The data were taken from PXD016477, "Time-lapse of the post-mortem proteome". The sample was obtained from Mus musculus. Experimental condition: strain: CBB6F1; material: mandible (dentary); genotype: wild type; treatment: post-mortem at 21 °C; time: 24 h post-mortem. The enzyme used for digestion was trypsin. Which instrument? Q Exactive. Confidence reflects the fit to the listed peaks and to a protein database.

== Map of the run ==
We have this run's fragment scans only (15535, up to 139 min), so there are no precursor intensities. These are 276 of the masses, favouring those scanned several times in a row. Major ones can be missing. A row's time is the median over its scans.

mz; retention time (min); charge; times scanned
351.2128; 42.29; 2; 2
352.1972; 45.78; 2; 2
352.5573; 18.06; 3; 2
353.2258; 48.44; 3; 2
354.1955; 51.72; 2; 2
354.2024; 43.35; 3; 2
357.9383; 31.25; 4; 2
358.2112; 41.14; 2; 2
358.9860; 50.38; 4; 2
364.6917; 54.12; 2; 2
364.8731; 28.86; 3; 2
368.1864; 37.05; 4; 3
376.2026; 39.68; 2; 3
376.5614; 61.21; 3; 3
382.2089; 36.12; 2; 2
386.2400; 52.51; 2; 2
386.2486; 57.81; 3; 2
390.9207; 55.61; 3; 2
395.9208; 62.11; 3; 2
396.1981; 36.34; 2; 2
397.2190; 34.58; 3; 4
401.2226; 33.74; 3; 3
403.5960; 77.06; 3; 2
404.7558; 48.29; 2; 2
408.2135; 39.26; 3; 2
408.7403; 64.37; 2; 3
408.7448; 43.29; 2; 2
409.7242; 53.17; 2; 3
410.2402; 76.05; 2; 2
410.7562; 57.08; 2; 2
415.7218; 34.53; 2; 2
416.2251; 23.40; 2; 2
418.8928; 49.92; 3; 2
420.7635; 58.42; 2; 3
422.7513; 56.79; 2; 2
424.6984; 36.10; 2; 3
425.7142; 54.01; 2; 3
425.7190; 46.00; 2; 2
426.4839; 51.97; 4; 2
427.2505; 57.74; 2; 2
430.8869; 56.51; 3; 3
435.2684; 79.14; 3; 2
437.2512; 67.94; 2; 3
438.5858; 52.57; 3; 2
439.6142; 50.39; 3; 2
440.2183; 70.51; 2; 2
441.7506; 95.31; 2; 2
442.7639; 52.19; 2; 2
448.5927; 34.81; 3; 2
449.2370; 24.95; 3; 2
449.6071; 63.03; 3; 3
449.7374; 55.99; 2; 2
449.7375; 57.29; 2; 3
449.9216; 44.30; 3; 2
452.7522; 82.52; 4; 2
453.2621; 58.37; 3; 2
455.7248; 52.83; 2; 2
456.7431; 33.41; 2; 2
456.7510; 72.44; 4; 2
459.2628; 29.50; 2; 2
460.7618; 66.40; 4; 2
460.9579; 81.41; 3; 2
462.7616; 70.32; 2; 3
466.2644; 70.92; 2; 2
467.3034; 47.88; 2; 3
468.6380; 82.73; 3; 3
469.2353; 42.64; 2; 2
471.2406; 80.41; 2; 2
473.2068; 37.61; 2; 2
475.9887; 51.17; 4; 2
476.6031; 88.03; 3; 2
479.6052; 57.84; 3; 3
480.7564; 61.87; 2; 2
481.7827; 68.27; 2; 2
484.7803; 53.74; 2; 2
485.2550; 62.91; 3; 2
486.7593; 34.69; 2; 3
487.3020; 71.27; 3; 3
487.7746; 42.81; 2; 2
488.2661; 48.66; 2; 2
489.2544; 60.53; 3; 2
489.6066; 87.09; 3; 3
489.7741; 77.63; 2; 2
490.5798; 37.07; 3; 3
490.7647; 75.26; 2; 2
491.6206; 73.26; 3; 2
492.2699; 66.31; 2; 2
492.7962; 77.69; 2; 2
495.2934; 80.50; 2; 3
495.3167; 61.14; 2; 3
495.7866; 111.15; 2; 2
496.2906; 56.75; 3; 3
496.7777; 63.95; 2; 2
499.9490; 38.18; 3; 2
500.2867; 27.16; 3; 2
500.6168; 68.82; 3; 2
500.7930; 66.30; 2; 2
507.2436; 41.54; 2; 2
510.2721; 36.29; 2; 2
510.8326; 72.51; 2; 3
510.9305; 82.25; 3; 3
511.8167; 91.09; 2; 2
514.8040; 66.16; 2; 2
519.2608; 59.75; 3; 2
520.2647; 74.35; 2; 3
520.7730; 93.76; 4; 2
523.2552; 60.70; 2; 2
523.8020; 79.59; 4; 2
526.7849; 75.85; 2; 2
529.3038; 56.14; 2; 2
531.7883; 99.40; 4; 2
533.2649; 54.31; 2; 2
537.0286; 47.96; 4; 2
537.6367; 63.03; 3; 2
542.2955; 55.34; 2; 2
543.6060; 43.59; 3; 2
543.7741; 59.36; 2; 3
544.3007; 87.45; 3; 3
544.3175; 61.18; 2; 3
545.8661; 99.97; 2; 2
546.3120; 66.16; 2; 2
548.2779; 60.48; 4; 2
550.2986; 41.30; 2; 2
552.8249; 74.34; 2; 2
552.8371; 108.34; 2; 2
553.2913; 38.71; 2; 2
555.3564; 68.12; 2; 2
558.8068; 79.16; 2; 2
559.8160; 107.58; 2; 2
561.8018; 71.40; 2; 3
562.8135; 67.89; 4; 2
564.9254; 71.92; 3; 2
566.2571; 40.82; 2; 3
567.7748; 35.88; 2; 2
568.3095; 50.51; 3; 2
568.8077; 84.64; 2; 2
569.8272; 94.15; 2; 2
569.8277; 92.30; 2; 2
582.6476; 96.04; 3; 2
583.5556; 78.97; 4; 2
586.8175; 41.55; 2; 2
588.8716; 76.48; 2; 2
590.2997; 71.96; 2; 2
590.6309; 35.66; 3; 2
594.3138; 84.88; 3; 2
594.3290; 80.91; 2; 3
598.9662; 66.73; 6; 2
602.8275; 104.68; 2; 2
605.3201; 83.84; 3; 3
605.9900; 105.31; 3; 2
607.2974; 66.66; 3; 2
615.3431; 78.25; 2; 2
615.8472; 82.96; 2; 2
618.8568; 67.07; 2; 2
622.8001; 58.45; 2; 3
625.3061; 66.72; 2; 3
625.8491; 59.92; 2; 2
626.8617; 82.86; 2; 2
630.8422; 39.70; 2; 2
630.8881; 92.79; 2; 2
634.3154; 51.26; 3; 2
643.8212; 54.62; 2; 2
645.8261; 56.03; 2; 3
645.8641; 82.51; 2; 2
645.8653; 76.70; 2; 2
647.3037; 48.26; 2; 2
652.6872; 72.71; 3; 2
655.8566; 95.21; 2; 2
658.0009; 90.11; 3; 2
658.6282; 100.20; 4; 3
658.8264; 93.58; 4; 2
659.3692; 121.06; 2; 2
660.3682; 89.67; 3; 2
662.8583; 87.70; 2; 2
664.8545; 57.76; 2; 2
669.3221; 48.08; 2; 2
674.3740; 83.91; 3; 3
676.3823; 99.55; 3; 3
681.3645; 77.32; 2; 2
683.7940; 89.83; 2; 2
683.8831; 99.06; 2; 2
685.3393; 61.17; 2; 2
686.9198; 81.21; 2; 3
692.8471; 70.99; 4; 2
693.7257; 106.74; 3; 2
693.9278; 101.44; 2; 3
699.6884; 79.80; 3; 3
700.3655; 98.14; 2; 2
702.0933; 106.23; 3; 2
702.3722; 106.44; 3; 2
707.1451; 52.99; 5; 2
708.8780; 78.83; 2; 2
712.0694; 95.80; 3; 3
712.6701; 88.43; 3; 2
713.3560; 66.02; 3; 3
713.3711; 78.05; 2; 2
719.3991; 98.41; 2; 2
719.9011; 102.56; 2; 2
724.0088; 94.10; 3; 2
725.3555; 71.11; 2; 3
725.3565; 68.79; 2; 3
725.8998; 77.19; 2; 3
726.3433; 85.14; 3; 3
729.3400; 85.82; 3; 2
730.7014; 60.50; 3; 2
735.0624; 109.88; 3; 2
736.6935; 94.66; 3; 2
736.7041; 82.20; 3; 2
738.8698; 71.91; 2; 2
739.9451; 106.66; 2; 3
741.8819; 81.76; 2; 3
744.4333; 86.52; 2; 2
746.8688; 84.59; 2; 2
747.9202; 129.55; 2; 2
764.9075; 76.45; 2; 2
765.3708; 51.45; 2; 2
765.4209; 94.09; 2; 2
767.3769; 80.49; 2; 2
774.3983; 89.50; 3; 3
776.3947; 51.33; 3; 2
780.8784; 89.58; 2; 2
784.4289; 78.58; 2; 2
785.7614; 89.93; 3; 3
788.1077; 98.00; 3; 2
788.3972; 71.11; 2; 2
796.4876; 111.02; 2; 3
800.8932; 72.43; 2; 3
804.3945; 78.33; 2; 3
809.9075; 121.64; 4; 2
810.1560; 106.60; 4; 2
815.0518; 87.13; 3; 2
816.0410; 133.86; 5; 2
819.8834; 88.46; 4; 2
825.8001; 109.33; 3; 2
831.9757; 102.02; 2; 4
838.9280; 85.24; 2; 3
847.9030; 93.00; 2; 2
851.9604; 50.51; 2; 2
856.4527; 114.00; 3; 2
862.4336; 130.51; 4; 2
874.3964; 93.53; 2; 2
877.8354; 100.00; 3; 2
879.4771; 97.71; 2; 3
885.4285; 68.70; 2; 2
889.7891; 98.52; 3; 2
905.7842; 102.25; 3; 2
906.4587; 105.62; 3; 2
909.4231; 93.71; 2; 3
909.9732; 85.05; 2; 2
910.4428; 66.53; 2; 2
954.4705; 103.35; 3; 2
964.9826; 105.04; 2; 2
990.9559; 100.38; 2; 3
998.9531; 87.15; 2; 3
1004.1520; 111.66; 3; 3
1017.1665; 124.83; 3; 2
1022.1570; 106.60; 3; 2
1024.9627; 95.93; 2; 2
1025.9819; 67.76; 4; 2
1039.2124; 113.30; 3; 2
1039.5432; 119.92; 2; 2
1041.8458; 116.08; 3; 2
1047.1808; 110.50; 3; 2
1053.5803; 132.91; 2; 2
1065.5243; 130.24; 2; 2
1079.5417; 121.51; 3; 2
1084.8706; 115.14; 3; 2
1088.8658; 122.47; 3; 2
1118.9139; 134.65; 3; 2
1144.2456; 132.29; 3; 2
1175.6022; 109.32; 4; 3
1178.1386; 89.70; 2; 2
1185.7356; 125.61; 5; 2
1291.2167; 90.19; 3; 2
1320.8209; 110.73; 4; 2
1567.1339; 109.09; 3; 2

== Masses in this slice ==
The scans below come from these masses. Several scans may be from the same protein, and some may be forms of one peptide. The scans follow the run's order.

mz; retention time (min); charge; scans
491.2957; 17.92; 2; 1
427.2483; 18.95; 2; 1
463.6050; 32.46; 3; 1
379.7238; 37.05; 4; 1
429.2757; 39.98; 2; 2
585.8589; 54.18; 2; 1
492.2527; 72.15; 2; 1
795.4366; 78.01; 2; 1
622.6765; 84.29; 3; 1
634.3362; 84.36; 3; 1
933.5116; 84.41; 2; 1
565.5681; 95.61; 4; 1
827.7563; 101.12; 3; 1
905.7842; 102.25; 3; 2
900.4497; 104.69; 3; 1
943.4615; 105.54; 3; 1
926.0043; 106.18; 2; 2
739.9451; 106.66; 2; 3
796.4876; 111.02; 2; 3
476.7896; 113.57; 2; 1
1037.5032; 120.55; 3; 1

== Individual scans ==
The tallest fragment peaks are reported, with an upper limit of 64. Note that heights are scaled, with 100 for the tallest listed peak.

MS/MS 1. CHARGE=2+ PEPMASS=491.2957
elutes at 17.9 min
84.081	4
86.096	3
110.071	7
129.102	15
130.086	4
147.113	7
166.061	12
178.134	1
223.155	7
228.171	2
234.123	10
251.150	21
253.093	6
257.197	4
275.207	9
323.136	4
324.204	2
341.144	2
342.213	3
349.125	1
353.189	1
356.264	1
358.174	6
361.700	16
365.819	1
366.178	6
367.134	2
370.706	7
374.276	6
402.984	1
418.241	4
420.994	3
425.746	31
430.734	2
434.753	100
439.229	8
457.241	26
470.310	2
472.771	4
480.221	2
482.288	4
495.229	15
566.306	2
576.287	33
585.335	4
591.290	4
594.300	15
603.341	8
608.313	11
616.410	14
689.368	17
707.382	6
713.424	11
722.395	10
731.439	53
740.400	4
Assignments:
147.113  y1 +K
275.207  y2 +K
374.276  y3 +V
616.410  y5 +NK
731.439  y6 +D
434.753  y7++ +H
251.150  b2 +IH
366.178  b3 +D
480.221  b4 +N
608.313  b5 +K
707.382  b6 +V
418.241  b7++ +K
129.102  y1-H2O
130.086  y1-NH3
257.197  y2-H2O
356.264  y3-H2O
713.424  y6-H2O
425.746  y7-H2O++
591.290  b5-NH3
689.368  b6-H2O
223.155  a2
482.288  p-H2O++
228.171  internal KV
253.093  internal HD
342.213  internal NKV
358.174  internal DNK
367.134  internal HDN
457.241  internal DNKV
470.310  internal NKVK
495.229  internal HDNK
84.081  Imm-K-NH3
86.096  Imm-L/I
110.071  Imm-H
Peptide candidates: {"IHDNKVKK": 0.99}
From: Asporin (Aspn, Q99MQ4)

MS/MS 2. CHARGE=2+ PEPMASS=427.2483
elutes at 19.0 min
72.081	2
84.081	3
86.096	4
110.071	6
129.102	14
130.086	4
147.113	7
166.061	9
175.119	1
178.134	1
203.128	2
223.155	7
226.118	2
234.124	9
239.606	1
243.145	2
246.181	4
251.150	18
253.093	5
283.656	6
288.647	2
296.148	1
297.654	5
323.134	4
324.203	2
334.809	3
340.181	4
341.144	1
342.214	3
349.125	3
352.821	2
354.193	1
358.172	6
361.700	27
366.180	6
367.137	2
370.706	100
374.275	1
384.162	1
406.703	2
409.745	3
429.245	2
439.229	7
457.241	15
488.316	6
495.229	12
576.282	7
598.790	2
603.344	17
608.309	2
Compared with scan 1, the neutral mass is about 128.09 Da lighter. Recurring here: that scan's b2, b3, b5 and y1. Moved by the same mass, divided by the ion's charge: that scan's b7++ to 354.193 (b6++ here), y3 to 246.181 (y2 here), y5 to 488.316 (y4 here), y6 to 603.344 (y5 here), y7++ to 370.706 (y6++ here).
Assignments:
147.113  y1 +K
246.181  y2 +V
374.275  y3 +K
488.316  y4 +N
603.344  y5 +D
370.706  y6++ +H
251.150  b2 +IH
366.180  b3 +D
608.309  b5 +NK
354.193  b6++ +V
129.102  y1-H2O
130.086  y1-NH3
361.700  y6-H2O++
296.148  b5-NH3++
223.155  a2
243.145  internal NK
253.093  internal HD
342.214  internal NKV
358.172  internal DNK
367.137  internal HDN
457.241  internal DNKV
495.229  internal HDNK
72.081  Imm-V
84.081  Imm-K-NH3
86.096  Imm-L/I
110.071  Imm-H
Peptide candidates: {"IHDNKVK": 0.99}
From: Asporin (Aspn, Q99MQ4)

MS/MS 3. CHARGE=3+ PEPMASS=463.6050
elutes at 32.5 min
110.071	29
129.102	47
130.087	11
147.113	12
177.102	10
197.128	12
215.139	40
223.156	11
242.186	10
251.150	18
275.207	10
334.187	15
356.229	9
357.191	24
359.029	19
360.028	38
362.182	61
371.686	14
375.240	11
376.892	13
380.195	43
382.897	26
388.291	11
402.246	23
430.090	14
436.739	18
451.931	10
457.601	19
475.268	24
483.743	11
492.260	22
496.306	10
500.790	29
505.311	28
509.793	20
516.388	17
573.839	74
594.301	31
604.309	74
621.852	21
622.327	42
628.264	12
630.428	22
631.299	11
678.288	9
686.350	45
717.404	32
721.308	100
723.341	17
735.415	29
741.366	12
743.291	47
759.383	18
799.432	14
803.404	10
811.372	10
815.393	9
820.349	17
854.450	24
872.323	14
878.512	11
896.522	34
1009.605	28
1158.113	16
Assignments:
147.113  y1 +K
275.207  y2 +K
388.291  y3 +L
516.388  y4 +K
630.428  y5 +N
896.522  y7 +EH
1009.605  y8 +L
505.311  y8++
573.839  y9++ +H
382.897  y9+++
380.195  b3 +EIH
622.327  b5 +LE
759.383  b6 +H
621.852  b10++
129.102  y1-H2O
130.087  y1-NH3
878.512  y7-H2O
496.306  y8-H2O++
362.182  b3-H2O
475.268  b4-H2O
604.309  b5-H2O
741.366  b6-H2O
492.260  b8-H2O++
215.139  a2
457.601  p-H2O+++
223.156  internal IH-CO
242.186  internal KL
251.150  internal IH
356.229  internal NKL
110.071  Imm-H
Peptide candidates: {"EIHLEHNKLKK": 0.99}
From: Asporin (Aspn, Q99MQ4)

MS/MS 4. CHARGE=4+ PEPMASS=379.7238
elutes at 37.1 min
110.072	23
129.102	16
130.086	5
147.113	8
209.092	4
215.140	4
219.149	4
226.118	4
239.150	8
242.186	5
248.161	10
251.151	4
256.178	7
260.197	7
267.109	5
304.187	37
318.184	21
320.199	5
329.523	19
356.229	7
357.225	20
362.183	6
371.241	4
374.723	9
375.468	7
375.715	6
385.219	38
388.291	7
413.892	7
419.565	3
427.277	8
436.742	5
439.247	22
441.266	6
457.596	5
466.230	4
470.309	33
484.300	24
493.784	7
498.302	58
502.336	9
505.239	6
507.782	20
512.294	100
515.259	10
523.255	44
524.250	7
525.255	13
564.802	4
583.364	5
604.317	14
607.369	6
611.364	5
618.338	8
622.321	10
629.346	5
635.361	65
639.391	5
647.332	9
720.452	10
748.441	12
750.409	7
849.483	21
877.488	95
Assignments:
147.113  y1 +K
260.197  y2 +L
388.291  y3 +K
502.336  y4 +N
639.391  y5 +H
320.199  y5++
441.266  y7++ +LE
256.178  b2 +VR
385.219  b3 +E
498.302  b4 +I
635.361  b5 +H
318.184  b5++
748.441  b6 +L
374.723  b6++
877.488  b7 +E
439.247  b7++
507.782  b8++ +H
564.802  b9++ +N
419.565  b10+++ +K
129.102  y1-H2O
130.086  y1-NH3
242.186  y2-H2O
375.715  y6-H2O++
239.150  b2-NH3
618.338  b5-NH3
357.225  a3
470.309  a4
607.369  a5
720.452  a6
375.468  p-NH3++++
251.151  internal IH
267.109  internal EH
356.229  internal NKL
110.072  Imm-H
Peptide candidates: {"VREIHLEHNKLK": 0.99}
From: Asporin (Aspn, Q99MQ4)

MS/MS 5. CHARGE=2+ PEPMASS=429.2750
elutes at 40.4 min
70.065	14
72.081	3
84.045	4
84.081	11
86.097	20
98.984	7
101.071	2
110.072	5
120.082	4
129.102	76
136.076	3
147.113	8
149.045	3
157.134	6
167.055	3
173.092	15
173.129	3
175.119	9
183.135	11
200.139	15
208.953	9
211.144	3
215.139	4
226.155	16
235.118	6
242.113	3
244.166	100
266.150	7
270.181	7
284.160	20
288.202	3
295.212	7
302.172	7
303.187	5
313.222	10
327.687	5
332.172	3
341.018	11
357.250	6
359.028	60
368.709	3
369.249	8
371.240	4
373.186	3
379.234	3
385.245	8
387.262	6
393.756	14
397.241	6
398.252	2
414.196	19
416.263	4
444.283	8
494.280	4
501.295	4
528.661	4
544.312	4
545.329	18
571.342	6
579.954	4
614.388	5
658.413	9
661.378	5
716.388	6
Assignments:
147.113  y1 +K
244.166  y2 +P
357.250  y3 +I
444.283  y4 +S
545.329  y5 +T
658.413  y6 +L
393.756  y7++ +K
200.139  b2 +AK
313.222  b3 +L
614.388  b6 +TSI
129.102  y1-H2O
226.155  y2-H2O
385.245  y7-NH3++
295.212  b3-H2O
397.241  b4-NH3
284.160  internal LTS-H2O
302.172  internal LTS
70.065  Imm-P
84.081  Imm-K-NH3
86.097  Imm-L/I
Peptide candidates: {"AKLTSIPK": 0.99}
From: Asporin (Aspn, Q99MQ4)

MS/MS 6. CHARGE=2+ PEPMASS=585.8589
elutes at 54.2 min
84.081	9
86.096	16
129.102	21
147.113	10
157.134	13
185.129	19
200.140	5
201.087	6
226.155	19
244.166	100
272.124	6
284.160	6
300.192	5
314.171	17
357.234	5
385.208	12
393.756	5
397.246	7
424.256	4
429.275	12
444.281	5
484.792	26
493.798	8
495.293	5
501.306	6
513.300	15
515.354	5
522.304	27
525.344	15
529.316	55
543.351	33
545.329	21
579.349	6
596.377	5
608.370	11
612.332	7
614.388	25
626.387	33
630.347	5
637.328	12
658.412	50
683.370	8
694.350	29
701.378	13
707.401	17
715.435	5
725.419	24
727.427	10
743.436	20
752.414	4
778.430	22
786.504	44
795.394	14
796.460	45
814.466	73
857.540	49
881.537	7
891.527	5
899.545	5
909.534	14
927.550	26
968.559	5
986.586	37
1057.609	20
Against scan 5, this peptide measures about 313.17 Da heavier. Shared peaks include scan 5's y1, y2, y4, y5, y6 and y7++. Moved by the same mass: that scan's b2 to 513.300 (b5 here), b3 to 626.387 (b6 here), b6 to 927.550 (b9 here).
Assignments:
147.113  y1 +K
244.166  y2 +P
444.281  y4 +SI
545.329  y5 +T
658.412  y6 +L
786.504  y7 +K
393.756  y7++
857.540  y8 +A
429.275  y8++
986.586  y9 +E
493.798  y9++
529.316  y10++ +A
185.129  b2 +IA
314.171  b3 +E
385.208  b4 +A
513.300  b5 +K
626.387  b6 +L
727.427  b7 +T
814.466  b8 +S
927.550  b9 +I
129.102  y1-H2O
226.155  y2-H2O
484.792  y9-H2O++
495.293  b5-H2O
608.370  b6-H2O
796.460  b8-H2O
909.534  b9-H2O
157.134  a2
200.140  internal AK
201.087  internal AE
272.124  internal AEA
84.081  Imm-K-NH3
86.096  Imm-L/I
Peptide candidates: {"IAEAKLTSIPK": 0.99}
From: Asporin (Aspn, Q99MQ4)

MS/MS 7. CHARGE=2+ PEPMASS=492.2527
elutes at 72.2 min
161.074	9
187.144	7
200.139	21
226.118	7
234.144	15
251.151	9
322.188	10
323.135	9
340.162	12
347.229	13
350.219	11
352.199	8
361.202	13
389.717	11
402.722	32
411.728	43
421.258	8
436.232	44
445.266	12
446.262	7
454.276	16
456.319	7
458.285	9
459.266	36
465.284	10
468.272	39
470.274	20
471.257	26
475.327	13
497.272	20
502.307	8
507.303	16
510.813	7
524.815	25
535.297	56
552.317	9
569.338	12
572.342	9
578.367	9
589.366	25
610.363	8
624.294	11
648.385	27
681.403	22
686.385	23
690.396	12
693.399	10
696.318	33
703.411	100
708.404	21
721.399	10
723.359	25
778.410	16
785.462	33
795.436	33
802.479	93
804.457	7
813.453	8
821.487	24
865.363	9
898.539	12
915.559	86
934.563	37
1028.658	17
Assignments:
497.272  y4
610.363  y5 +L
681.403  y6 +A
795.436  y7 +N
624.294  b6
723.359  b7 +V
778.410  y7-NH3
161.074  a2
Peptide candidates: {"GMNALHVLE": 0.90}
From: Asporin (Aspn, Q99MQ4)

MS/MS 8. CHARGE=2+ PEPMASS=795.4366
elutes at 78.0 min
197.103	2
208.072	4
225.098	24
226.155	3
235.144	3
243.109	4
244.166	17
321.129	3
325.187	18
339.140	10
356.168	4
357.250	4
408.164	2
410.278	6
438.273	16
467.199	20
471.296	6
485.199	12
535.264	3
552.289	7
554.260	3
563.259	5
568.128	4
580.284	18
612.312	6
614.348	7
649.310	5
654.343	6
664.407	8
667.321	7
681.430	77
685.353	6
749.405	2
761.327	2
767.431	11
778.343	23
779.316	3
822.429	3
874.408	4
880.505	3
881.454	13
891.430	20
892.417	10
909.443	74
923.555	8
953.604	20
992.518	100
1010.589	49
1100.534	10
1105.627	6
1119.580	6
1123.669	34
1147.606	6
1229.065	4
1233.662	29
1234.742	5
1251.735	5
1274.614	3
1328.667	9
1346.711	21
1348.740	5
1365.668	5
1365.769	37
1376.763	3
Assignments:
244.166  y2 +PK
357.250  y3 +L
471.296  y4 +N
681.430  y6 +PL
923.555  y8 +EI
1010.589  y9 +S
1123.669  y10 +L
1251.735  y11 +Q
1365.769  y12 +N
225.098  b2 +SH
339.140  b3 +N
467.199  b4 +Q
580.284  b5 +L
667.321  b6 +S
909.443  b8 +EI
1119.580  b10 +PL
1346.711  b12 +NL
226.155  y2-H2O
664.407  y6-NH3
1348.740  y12-NH3
321.129  b3-H2O
563.259  b5-NH3
649.310  b6-H2O
778.343  b7-H2O
891.430  b8-H2O
892.417  b8-NH3
197.103  a2
552.289  a5
881.454  a8
243.109  internal NQ
325.187  internal PLN
438.273  internal IPLN
Peptide candidates: {"SHNQLSEIPLNLPK": 0.99}
From: Asporin (Aspn, Q99MQ4)

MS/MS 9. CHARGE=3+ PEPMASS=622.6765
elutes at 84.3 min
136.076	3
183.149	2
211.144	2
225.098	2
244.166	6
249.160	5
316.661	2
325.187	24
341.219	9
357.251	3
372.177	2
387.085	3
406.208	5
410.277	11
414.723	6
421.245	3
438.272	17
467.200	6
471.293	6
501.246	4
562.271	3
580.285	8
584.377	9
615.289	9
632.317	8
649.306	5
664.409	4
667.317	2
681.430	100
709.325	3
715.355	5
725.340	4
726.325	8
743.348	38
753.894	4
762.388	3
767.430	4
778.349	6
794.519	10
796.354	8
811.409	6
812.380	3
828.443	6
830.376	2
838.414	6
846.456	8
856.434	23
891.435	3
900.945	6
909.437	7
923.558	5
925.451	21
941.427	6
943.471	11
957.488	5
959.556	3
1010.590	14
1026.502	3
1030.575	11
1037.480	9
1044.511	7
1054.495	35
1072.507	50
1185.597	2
Against scan 8, this peptide measures about 276.15 Da heavier. The peaks in common include scan 8's y2, y3, y4, y6, y8 and y9. Shifted by that mass: scan 8's b2 to 501.246 (b4 here), b3 to 615.289 (b5 here), b4 to 743.348 (b6 here), b5 to 856.434 (b7 here), b6 to 943.471 (b8 here).
Assignments:
244.166  y2 +PK
357.251  y3 +L
471.293  y4 +N
584.377  y5 +L
681.430  y6 +P
341.219  y6++
794.519  y7 +I
923.558  y8 +E
1010.590  y9 +S
501.246  b4
615.289  b5 +N
743.348  b6 +Q
372.177  b6++
856.434  b7 +L
943.471  b8 +S
1072.507  b9 +E
1185.597  b10 +I
664.409  y6-NH3
725.340  b6-H2O
726.325  b6-NH3
838.414  b7-H2O
925.451  b8-H2O
1054.495  b9-H2O
249.160  a2
715.355  a6
828.443  a7
1044.511  a9
183.149  internal IP-CO
211.144  internal IP
225.098  internal SH
325.187  internal PLN
438.272  internal IPLN
467.200  internal SHNQ
136.076  Imm-Y
Peptide candidates: {"YLSHNQLSEIPLNLPK": 0.99}
From: Asporin (Aspn, Q99MQ4)

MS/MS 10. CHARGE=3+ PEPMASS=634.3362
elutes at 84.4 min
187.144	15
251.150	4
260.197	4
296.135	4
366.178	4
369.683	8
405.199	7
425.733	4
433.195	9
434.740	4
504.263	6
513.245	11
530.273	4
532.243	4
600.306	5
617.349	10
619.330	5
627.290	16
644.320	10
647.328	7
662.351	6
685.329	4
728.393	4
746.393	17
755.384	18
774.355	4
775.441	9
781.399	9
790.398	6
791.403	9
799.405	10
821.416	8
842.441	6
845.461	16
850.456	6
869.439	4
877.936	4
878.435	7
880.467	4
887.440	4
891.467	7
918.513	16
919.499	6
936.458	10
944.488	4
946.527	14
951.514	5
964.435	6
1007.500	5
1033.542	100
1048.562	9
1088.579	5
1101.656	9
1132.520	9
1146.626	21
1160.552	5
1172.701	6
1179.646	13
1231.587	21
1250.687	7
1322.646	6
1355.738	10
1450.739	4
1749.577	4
Assignments:
260.197  y2 +LK
504.263  y4 +ED
617.349  y5 +L
746.393  y6 +E
845.461  y7 +V
1033.542  y9 +ST
1146.626  y10 +I
251.150  b2 +HL
366.178  b3 +D
513.245  b4 +F
627.290  b5 +N
755.384  b6 +K
434.740  b7++ +I
821.416  b14++
369.683  b6-NH3++
850.456  b7-H2O
425.733  b7-H2O++
869.439  b15-NH3++
Peptide candidates: {"HLDFNKISTVELEDLK": 0.99}
From: Asporin (Aspn, Q99MQ4)

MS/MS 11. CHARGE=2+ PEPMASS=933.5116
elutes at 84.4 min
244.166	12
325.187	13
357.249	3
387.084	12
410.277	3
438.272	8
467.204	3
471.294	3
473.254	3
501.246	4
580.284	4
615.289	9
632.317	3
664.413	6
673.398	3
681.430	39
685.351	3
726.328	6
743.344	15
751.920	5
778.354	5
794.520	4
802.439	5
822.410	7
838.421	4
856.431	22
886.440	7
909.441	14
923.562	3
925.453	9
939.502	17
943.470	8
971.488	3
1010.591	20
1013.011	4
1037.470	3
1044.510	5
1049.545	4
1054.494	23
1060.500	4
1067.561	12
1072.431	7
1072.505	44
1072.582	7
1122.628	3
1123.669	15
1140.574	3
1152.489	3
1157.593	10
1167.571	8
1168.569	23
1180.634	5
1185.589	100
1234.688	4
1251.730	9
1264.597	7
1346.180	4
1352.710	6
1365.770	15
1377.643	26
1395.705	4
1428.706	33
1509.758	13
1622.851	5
The same neutral mass as scan 9, at another charge and at about the same time. Shared peaks include scan 9's b10, y2, y3, y4, y6, y7, y8 and y9.
Assignments:
244.166  y2 +PK
357.249  y3 +L
471.294  y4 +N
681.430  y6 +PL
794.520  y7 +I
923.562  y8 +E
1010.591  y9 +S
1123.669  y10 +L
1251.730  y11 +Q
1365.770  y12 +N
751.920  y13++ +H
501.246  b4
615.289  b5 +N
743.344  b6 +Q
856.431  b7 +L
943.470  b8 +S
1072.505  b9 +E
1185.589  b10 +I
1509.758  b13 +PLN
1622.851  b14 +L
1234.688  y11-NH3
726.328  b6-NH3
838.421  b7-H2O
925.453  b8-H2O
1054.494  b9-H2O
1167.571  b10-H2O
1168.569  b10-NH3
473.254  a4
1044.510  a9
1157.593  a10
325.187  internal PLN
438.272  internal IPLN
Peptide candidates: {"YLSHNQLSEIPLNLPK": 0.99}
From: Asporin (Aspn, Q99MQ4)

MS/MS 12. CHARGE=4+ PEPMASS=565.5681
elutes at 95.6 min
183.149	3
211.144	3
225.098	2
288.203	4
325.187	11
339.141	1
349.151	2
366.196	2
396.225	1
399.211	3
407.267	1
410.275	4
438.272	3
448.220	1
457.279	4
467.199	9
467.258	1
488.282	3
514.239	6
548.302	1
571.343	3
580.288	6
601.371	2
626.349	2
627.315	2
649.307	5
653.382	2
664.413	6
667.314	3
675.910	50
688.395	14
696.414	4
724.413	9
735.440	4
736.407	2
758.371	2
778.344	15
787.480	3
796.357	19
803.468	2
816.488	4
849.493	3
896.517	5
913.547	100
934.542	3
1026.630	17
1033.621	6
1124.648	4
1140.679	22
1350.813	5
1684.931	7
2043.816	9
Relative to scan 8, this peptide measures about 669.38 Da heavier. The peaks in common include scan 8's b2, b3, b4, b5 and b6. Moved by the same mass: that scan's y2 to 913.547 (y8 here), y3 to 1026.630 (y9 here), y4 to 1140.679 (y10 here), y6 to 1350.813 (y12 here).
Assignments:
288.203  y2 +LR
488.282  y4 +AE
601.371  y5 +L
688.395  y6 +S
816.488  y7 +K
913.547  y8 +P
457.279  y8++
1026.630  y9 +L
1140.679  y10 +N
1350.813  y12 +PL
675.910  y12++
225.098  b2 +SH
339.141  b3 +N
467.199  b4 +Q
580.288  b5 +L
667.314  b6 +S
796.357  b7 +E
896.517  y8-NH3
649.307  b6-H2O
778.344  b7-H2O
183.149  internal IP-CO
211.144  internal IP
325.187  internal PLN
438.272  internal IPLN
626.349  internal PKSLAE
Peptide candidates: {"SHNQLSEIPLNLPKSLAELR": 0.99}
From: Asporin (Aspn, Q99MQ4)

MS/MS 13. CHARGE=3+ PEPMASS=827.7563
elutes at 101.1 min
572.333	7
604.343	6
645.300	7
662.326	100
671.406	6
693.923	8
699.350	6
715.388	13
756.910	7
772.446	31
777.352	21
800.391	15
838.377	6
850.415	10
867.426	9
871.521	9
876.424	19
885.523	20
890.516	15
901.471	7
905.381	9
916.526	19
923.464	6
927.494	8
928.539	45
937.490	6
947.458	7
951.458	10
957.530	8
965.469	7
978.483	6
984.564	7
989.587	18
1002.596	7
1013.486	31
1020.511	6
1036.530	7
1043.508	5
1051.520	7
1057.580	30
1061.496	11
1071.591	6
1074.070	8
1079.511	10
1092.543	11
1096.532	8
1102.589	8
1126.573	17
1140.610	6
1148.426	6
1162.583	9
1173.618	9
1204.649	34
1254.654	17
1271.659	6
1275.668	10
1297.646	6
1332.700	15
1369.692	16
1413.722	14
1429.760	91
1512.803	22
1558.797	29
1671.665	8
Assignments:
572.333  y4
671.406  y5 +V
772.446  y6 +T
871.521  y7 +V
928.539  y8 +G
1057.580  y9 +E
1204.649  y10 +F
1275.668  y11 +A
1332.700  y12 +G
1429.760  y13 +P
715.388  y13++
1558.797  y14 +E
1043.508  y19++
923.464  b9
Peptide candidates: {"ANPLENNGIEPGAFEGVTVFHIR": 0.99}
From: Asporin (Aspn, Q99MQ4)

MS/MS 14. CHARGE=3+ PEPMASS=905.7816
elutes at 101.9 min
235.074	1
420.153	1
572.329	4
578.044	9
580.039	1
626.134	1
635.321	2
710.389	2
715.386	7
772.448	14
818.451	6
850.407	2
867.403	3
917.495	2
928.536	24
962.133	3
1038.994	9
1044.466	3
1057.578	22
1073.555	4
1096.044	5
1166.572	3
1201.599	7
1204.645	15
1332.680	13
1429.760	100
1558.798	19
Compared with scan 13, this peptide measures about 234.08 Da heavier. Recurring here: that scan's y4, y6, y8, y9, y10, y13, y13++ and y14.
Assignments:
572.329  y4
772.448  y6 +TV
928.536  y8 +GV
1057.578  y9 +E
1204.645  y10 +F
1429.760  y13 +PGA
715.386  y13++
1558.798  y14 +E
235.074  b2 +M[Oxidation]S
420.153  b4 +AN
Peptide candidates: {"M[Oxidation]SANPLENNGIEPGAFEGVTVFHIR": 0.90}
From: Asporin (Aspn, Q99MQ4)

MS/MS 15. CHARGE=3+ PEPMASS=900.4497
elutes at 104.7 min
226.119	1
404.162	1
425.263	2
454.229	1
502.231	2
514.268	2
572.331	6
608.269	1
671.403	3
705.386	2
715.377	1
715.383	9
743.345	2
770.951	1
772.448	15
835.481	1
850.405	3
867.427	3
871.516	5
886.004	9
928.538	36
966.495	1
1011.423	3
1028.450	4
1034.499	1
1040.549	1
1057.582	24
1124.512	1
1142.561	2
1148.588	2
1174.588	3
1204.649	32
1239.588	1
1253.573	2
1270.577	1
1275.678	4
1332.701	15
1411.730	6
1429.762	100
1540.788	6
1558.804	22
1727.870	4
Against scan 14, this peptide measures about 16.00 Da lighter. The peaks in common include that scan's y4, y6, y8, y9, y10, y13, y13++ and y14. Shifted by that mass: that scan's b4 to 404.162.
Assignments:
425.263  y3 +HIR
572.331  y4 +F
671.403  y5 +V
772.448  y6 +T
871.516  y7 +V
928.538  y8 +G
1057.582  y9 +E
1204.649  y10 +F
1275.678  y11 +A
1332.701  y12 +G
1429.762  y13 +P
715.383  y13++
1558.804  y14 +E
1148.588  y21++
404.162  b4
743.345  b7 +PLE
1028.450  b10 +NNG
1270.577  b12 +IE
1040.549  y9-NH3
1540.788  y14-H2O
1011.423  b10-NH3
1124.512  b11-NH3
226.119  internal PGA
454.229  internal NPLE
502.231  internal PGAFE
Peptide candidates: {"MSANPLENNGIEPGAFEGVTVFHIR": 0.99}
From: Asporin (Aspn, Q99MQ4)

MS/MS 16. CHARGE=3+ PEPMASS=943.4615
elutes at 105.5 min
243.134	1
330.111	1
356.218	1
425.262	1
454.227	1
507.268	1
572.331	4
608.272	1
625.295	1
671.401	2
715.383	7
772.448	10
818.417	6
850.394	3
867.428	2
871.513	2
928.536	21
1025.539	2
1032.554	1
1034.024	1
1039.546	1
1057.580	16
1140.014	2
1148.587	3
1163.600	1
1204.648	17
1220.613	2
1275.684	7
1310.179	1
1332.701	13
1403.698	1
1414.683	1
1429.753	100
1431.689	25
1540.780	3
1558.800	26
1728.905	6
Compared with scan 15, this peptide measures about 129.04 Da heavier. Recurring here: that scan's y9, y10, y11, y12, y13, y13++, y14 and y21++.
Assignments:
425.262  y3 +HIR
572.331  y4 +F
671.401  y5 +V
772.448  y6 +T
871.513  y7 +V
928.536  y8 +G
1057.580  y9 +E
1204.648  y10 +F
1275.684  y11 +A
1332.701  y12 +G
1429.753  y13 +P
715.383  y13++
1558.800  y14 +E
1728.905  y16 +GI
1148.587  y21++
1540.780  y14-H2O
330.111  b3-H2O
1414.683  p++
243.134  internal LE
454.227  internal NPLE
625.295  internal PLENNG
Peptide candidates: {"EMSANPLENNGIEPGAFEGVTVFHIR": 0.99}
From: Asporin (Aspn, Q99MQ4)

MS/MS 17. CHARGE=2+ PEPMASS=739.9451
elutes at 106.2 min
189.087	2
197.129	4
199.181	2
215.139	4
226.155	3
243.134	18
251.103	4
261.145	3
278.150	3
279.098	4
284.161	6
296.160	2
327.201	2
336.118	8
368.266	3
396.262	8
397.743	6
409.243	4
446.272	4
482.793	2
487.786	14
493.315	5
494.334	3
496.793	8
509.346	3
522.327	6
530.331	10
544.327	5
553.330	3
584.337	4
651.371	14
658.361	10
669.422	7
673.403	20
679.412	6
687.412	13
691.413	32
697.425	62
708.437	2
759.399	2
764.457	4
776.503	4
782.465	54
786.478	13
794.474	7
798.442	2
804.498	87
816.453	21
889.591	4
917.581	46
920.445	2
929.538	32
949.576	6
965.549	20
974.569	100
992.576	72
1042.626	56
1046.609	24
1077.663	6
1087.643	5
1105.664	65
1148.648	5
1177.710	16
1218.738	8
Assignments: none made
Peptide candidates: no confident match

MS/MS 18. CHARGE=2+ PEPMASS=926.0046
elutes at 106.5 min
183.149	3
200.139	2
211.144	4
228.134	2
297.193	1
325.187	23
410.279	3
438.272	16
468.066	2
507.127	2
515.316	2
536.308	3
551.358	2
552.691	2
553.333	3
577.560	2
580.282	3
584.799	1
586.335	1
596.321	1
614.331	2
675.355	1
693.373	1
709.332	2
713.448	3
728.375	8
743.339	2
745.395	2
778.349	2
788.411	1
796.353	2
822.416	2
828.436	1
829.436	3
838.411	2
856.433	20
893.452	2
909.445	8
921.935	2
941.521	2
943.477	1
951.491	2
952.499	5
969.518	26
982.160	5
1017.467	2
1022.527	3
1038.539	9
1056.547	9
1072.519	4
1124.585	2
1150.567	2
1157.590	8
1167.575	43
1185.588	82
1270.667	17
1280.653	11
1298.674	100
Assignments:
553.333  y5
614.331  b5
728.375  b6 +N
856.433  b7 +Q
969.518  b8 +L
1056.547  b9 +S
1185.588  b10 +E
1298.674  b11 +I
211.144  y2-H2O
325.187  y3-H2O
438.272  y4-H2O
536.308  y5-NH3
596.321  b5-H2O
952.499  b8-NH3
1038.539  b9-H2O
1167.575  b10-H2O
1280.653  b11-H2O
586.335  a5
828.436  a7
941.521  a8
1157.590  a10
200.139  internal LN-CO
228.134  internal LN
Peptide candidates: {"LYLSHNQLSEIPLNLP": 0.90}
From: Asporin (Aspn, Q99MQ4)

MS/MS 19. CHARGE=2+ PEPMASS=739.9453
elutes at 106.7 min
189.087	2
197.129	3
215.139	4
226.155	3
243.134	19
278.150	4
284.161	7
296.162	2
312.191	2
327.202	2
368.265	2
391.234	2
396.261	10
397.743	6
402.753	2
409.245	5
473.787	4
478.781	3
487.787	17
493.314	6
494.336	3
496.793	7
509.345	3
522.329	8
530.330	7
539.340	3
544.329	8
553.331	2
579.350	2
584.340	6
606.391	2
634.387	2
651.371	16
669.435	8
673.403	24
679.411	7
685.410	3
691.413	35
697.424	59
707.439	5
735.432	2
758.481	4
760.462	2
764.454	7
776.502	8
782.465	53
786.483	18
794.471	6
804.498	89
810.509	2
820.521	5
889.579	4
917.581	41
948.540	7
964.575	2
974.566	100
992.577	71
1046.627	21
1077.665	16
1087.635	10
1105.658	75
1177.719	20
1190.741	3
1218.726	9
Assignments:
782.465  y7
1177.719  y11
215.139  b2 +LT
697.424  b7
810.509  b8 +L
1105.658  b11 +PPT
553.331  b11++
243.134  y2-H2O
651.371  y6-H2O
764.454  y7-H2O
1046.627  y10-H2O
197.129  b2-H2O
284.161  b3-H2O
679.411  b7-H2O
544.329  b11-H2O++
1077.665  a11
278.150  internal PPT-H2O
296.162  internal PPT
312.191  internal PTL
396.261  internal IPKG
409.245  internal LPPT
493.314  internal PKGLP
522.329  internal PPTLL
Peptide candidates: {"LTSIPKGLPPTLLE": 0.45, "anything else": 0.55}
From: Asporin (Aspn, Q99MQ4), if the peptide is right

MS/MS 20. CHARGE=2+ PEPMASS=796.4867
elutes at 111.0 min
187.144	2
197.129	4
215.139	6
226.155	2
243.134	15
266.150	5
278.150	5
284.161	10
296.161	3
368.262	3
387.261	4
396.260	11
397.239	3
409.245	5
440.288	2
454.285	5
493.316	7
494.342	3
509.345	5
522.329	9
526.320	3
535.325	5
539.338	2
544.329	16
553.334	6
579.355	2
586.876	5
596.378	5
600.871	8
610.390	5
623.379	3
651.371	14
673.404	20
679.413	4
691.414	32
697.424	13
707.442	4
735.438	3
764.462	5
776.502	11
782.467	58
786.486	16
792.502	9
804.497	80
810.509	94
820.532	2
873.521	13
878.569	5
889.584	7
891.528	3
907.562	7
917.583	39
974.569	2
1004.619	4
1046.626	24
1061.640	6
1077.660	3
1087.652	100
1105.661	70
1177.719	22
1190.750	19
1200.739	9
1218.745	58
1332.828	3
Assignments:
782.467  y7
1177.719  y11
215.139  b2 +LT
697.424  b7
810.509  b8 +L
907.562  b9 +P
454.285  b9++
1004.619  b10 +P
1105.661  b11 +T
553.334  b11++
1218.745  b12 +L
243.134  y2-H2O
764.462  y7-H2O
197.129  b2-H2O
284.161  b3-H2O
623.379  b6-NH3
679.413  b7-H2O
792.502  b8-H2O
1087.652  b11-H2O
544.329  b11-H2O++
1200.739  b12-H2O
600.871  b12-H2O++
187.144  a2
1077.660  a11
1190.750  a12
226.155  internal PK
278.150  internal PPT-H2O
296.161  internal PPT
396.260  internal IPKG
409.245  internal LPPT
493.316  internal PKGLP
522.329  internal PPTLL
651.371  internal PPTLLE
Peptide candidates: {"LTSIPKGLPPTLLEL": 0.99}
From: Asporin (Aspn, Q99MQ4)

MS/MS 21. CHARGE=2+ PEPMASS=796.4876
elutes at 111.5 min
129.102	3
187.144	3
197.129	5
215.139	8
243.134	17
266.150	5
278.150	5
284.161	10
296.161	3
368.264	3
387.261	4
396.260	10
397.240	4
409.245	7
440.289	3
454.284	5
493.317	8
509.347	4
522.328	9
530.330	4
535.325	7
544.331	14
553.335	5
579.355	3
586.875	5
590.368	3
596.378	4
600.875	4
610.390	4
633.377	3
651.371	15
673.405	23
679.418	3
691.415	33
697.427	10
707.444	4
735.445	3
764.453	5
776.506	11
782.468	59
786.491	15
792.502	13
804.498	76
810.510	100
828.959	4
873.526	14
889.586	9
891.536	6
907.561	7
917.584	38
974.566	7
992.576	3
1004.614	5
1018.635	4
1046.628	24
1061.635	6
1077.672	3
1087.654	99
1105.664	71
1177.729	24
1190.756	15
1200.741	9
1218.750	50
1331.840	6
Same precursor as scan 20. The peaks in common include scan 20's b9, b9++, b10, b11, b11++, b12, y7 and y11.
Assignments:
782.468  y7
1177.729  y11
215.139  b2 +LT
697.427  b7
810.510  b8 +L
907.561  b9 +P
454.284  b9++
1004.614  b10 +P
1105.664  b11 +T
553.335  b11++
1218.750  b12 +L
1331.840  b13 +L
243.134  y2-H2O
764.453  y7-H2O
197.129  b2-H2O
284.161  b3-H2O
397.240  b4-H2O
679.418  b7-H2O
792.502  b8-H2O
1087.654  b11-H2O
544.331  b11-H2O++
1200.741  b12-H2O
600.875  b12-H2O++
187.144  a2
1077.672  a11
1190.756  a12
278.150  internal PPT-H2O
296.161  internal PPT
396.260  internal IPKG
409.245  internal LPPT
493.317  internal PKGLP
522.328  internal PPTLL
590.368  internal PKGLPP
651.371  internal PPTLLE
Peptide candidates: {"LTSIPKGLPPTLLEL": 0.99}
From: Asporin (Aspn, Q99MQ4)

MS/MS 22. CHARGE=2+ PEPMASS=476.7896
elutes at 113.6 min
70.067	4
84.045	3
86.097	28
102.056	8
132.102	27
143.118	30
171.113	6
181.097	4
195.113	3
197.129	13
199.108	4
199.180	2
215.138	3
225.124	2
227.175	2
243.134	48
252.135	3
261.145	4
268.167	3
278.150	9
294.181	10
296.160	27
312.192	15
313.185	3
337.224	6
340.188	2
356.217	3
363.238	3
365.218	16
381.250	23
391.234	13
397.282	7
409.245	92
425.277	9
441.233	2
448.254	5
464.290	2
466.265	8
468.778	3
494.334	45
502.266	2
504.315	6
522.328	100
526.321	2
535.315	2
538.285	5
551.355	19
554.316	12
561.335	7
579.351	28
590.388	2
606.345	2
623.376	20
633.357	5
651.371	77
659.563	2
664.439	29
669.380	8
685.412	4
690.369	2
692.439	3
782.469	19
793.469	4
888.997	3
Relative to scan 20, this peptide measures about 639.39 Da lighter. The peaks in common include scan 20's y7. Moved by the same mass: that scan's b8 to 171.113 (b2 here), b9 to 268.167 (b3 here), b10 to 365.218 (b4 here), b11 to 466.265 (b5 here), b12 to 579.351 (b6 here).
Assignments:
132.102  y1 +L
261.145  y2 +E
685.412  y6
782.469  y7 +P
171.113  b2 +GL
268.167  b3 +P
365.218  b4 +P
466.265  b5 +T
579.351  b6 +L
692.439  b7 +L
243.134  y2-H2O
356.217  y3-H2O
448.254  b5-H2O
561.335  b6-H2O
143.118  a2
337.224  a4
551.355  a6
664.439  a7
278.150  internal PPT-H2O
294.181  internal PTL-H2O
296.160  internal PPT
312.192  internal PTL
409.245  internal LPPT
425.277  internal PTLL
522.328  internal PPTLL
554.316  internal PTLLE
651.371  internal PPTLLE
70.067  Imm-P
84.045  Imm-E-H2O
86.097  Imm-L/I
102.056  Imm-E
Peptide candidates: {"GLPPTLLEL": 0.99}
From: Asporin (Aspn, Q99MQ4)

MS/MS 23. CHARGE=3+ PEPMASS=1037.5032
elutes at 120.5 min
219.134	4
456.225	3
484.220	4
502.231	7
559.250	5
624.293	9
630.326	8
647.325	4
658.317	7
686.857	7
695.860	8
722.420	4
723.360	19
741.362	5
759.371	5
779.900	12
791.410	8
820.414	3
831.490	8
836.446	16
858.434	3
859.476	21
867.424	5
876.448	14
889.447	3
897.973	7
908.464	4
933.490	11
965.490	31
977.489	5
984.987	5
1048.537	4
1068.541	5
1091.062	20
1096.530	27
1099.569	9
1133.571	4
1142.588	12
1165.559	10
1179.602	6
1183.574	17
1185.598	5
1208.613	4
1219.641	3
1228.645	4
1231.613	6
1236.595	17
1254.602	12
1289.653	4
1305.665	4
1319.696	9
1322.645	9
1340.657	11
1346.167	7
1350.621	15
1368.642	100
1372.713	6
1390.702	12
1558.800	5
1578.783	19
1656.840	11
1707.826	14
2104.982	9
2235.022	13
Assignments:
219.134  y2 +TV
876.448  y9
1289.653  y13
624.293  b6
723.360  b7 +V
836.446  b8 +L
965.490  b9 +E
1096.530  b10 +M
1183.574  b11 +S
1254.602  b12 +A
1368.642  b13 +N
1578.783  b15 +PL
1707.826  b16 +E
858.434  y9-H2O
1165.559  b11-H2O
1236.595  b12-H2O
1350.621  b13-H2O
1068.541  a10
502.231  internal PGAFE
559.250  internal PGAFEG
Peptide candidates: {"GMNALHVLEMSANPLENNGIEPGAFEGVTV": 0.90}
From: Asporin (Aspn, Q99MQ4)

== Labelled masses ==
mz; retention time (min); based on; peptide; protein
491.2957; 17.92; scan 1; IHDNKVKK; Aspn
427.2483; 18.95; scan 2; IHDNKVK; Aspn
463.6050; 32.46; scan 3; EIHLEHNKLKK; Aspn
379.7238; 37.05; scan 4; VREIHLEHNKLK; Aspn
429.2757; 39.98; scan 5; AKLTSIPK; Aspn
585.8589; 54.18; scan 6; IAEAKLTSIPK; Aspn
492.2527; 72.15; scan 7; GMNALHVLE; Aspn
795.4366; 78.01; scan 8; SHNQLSEIPLNLPK; Aspn
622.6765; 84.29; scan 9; YLSHNQLSEIPLNLPK; Aspn
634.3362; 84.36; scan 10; HLDFNKISTVELEDLK; Aspn
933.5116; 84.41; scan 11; YLSHNQLSEIPLNLPK; Aspn
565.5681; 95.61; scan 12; SHNQLSEIPLNLPKSLAELR; Aspn
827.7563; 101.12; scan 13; ANPLENNGIEPGAFEGVTVFHIR; Aspn
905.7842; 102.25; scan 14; M[Oxidation]SANPLENNGIEPGAFEGVTVFHIR; Aspn
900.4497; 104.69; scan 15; MSANPLENNGIEPGAFEGVTVFHIR; Aspn
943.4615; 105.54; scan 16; EMSANPLENNGIEPGAFEGVTVFHIR; Aspn
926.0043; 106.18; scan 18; LYLSHNQLSEIPLNLP; Aspn
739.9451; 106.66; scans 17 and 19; LTSIPKGLPPTLLE (only a guess); Aspn, if the peptide is right
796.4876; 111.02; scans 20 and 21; LTSIPKGLPPTLLEL; Aspn
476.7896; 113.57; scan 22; GLPPTLLEL; Aspn
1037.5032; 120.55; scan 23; GMNALHVLEMSANPLENNGIEPGAFEGVTV; Aspn

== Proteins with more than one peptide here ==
- Scans 1, 2, 3, 4, 5, 6, 7, 8, 9, 10, 11, 12, 13, 14, 15, 16, 18, 20, 21, 22 and 23: 18 peptides of Asporin (Aspn, Q99MQ4). These scans cover residues 148-178, 186-255 and 284-296 of its 373 residues. Scan 19 may belong here too.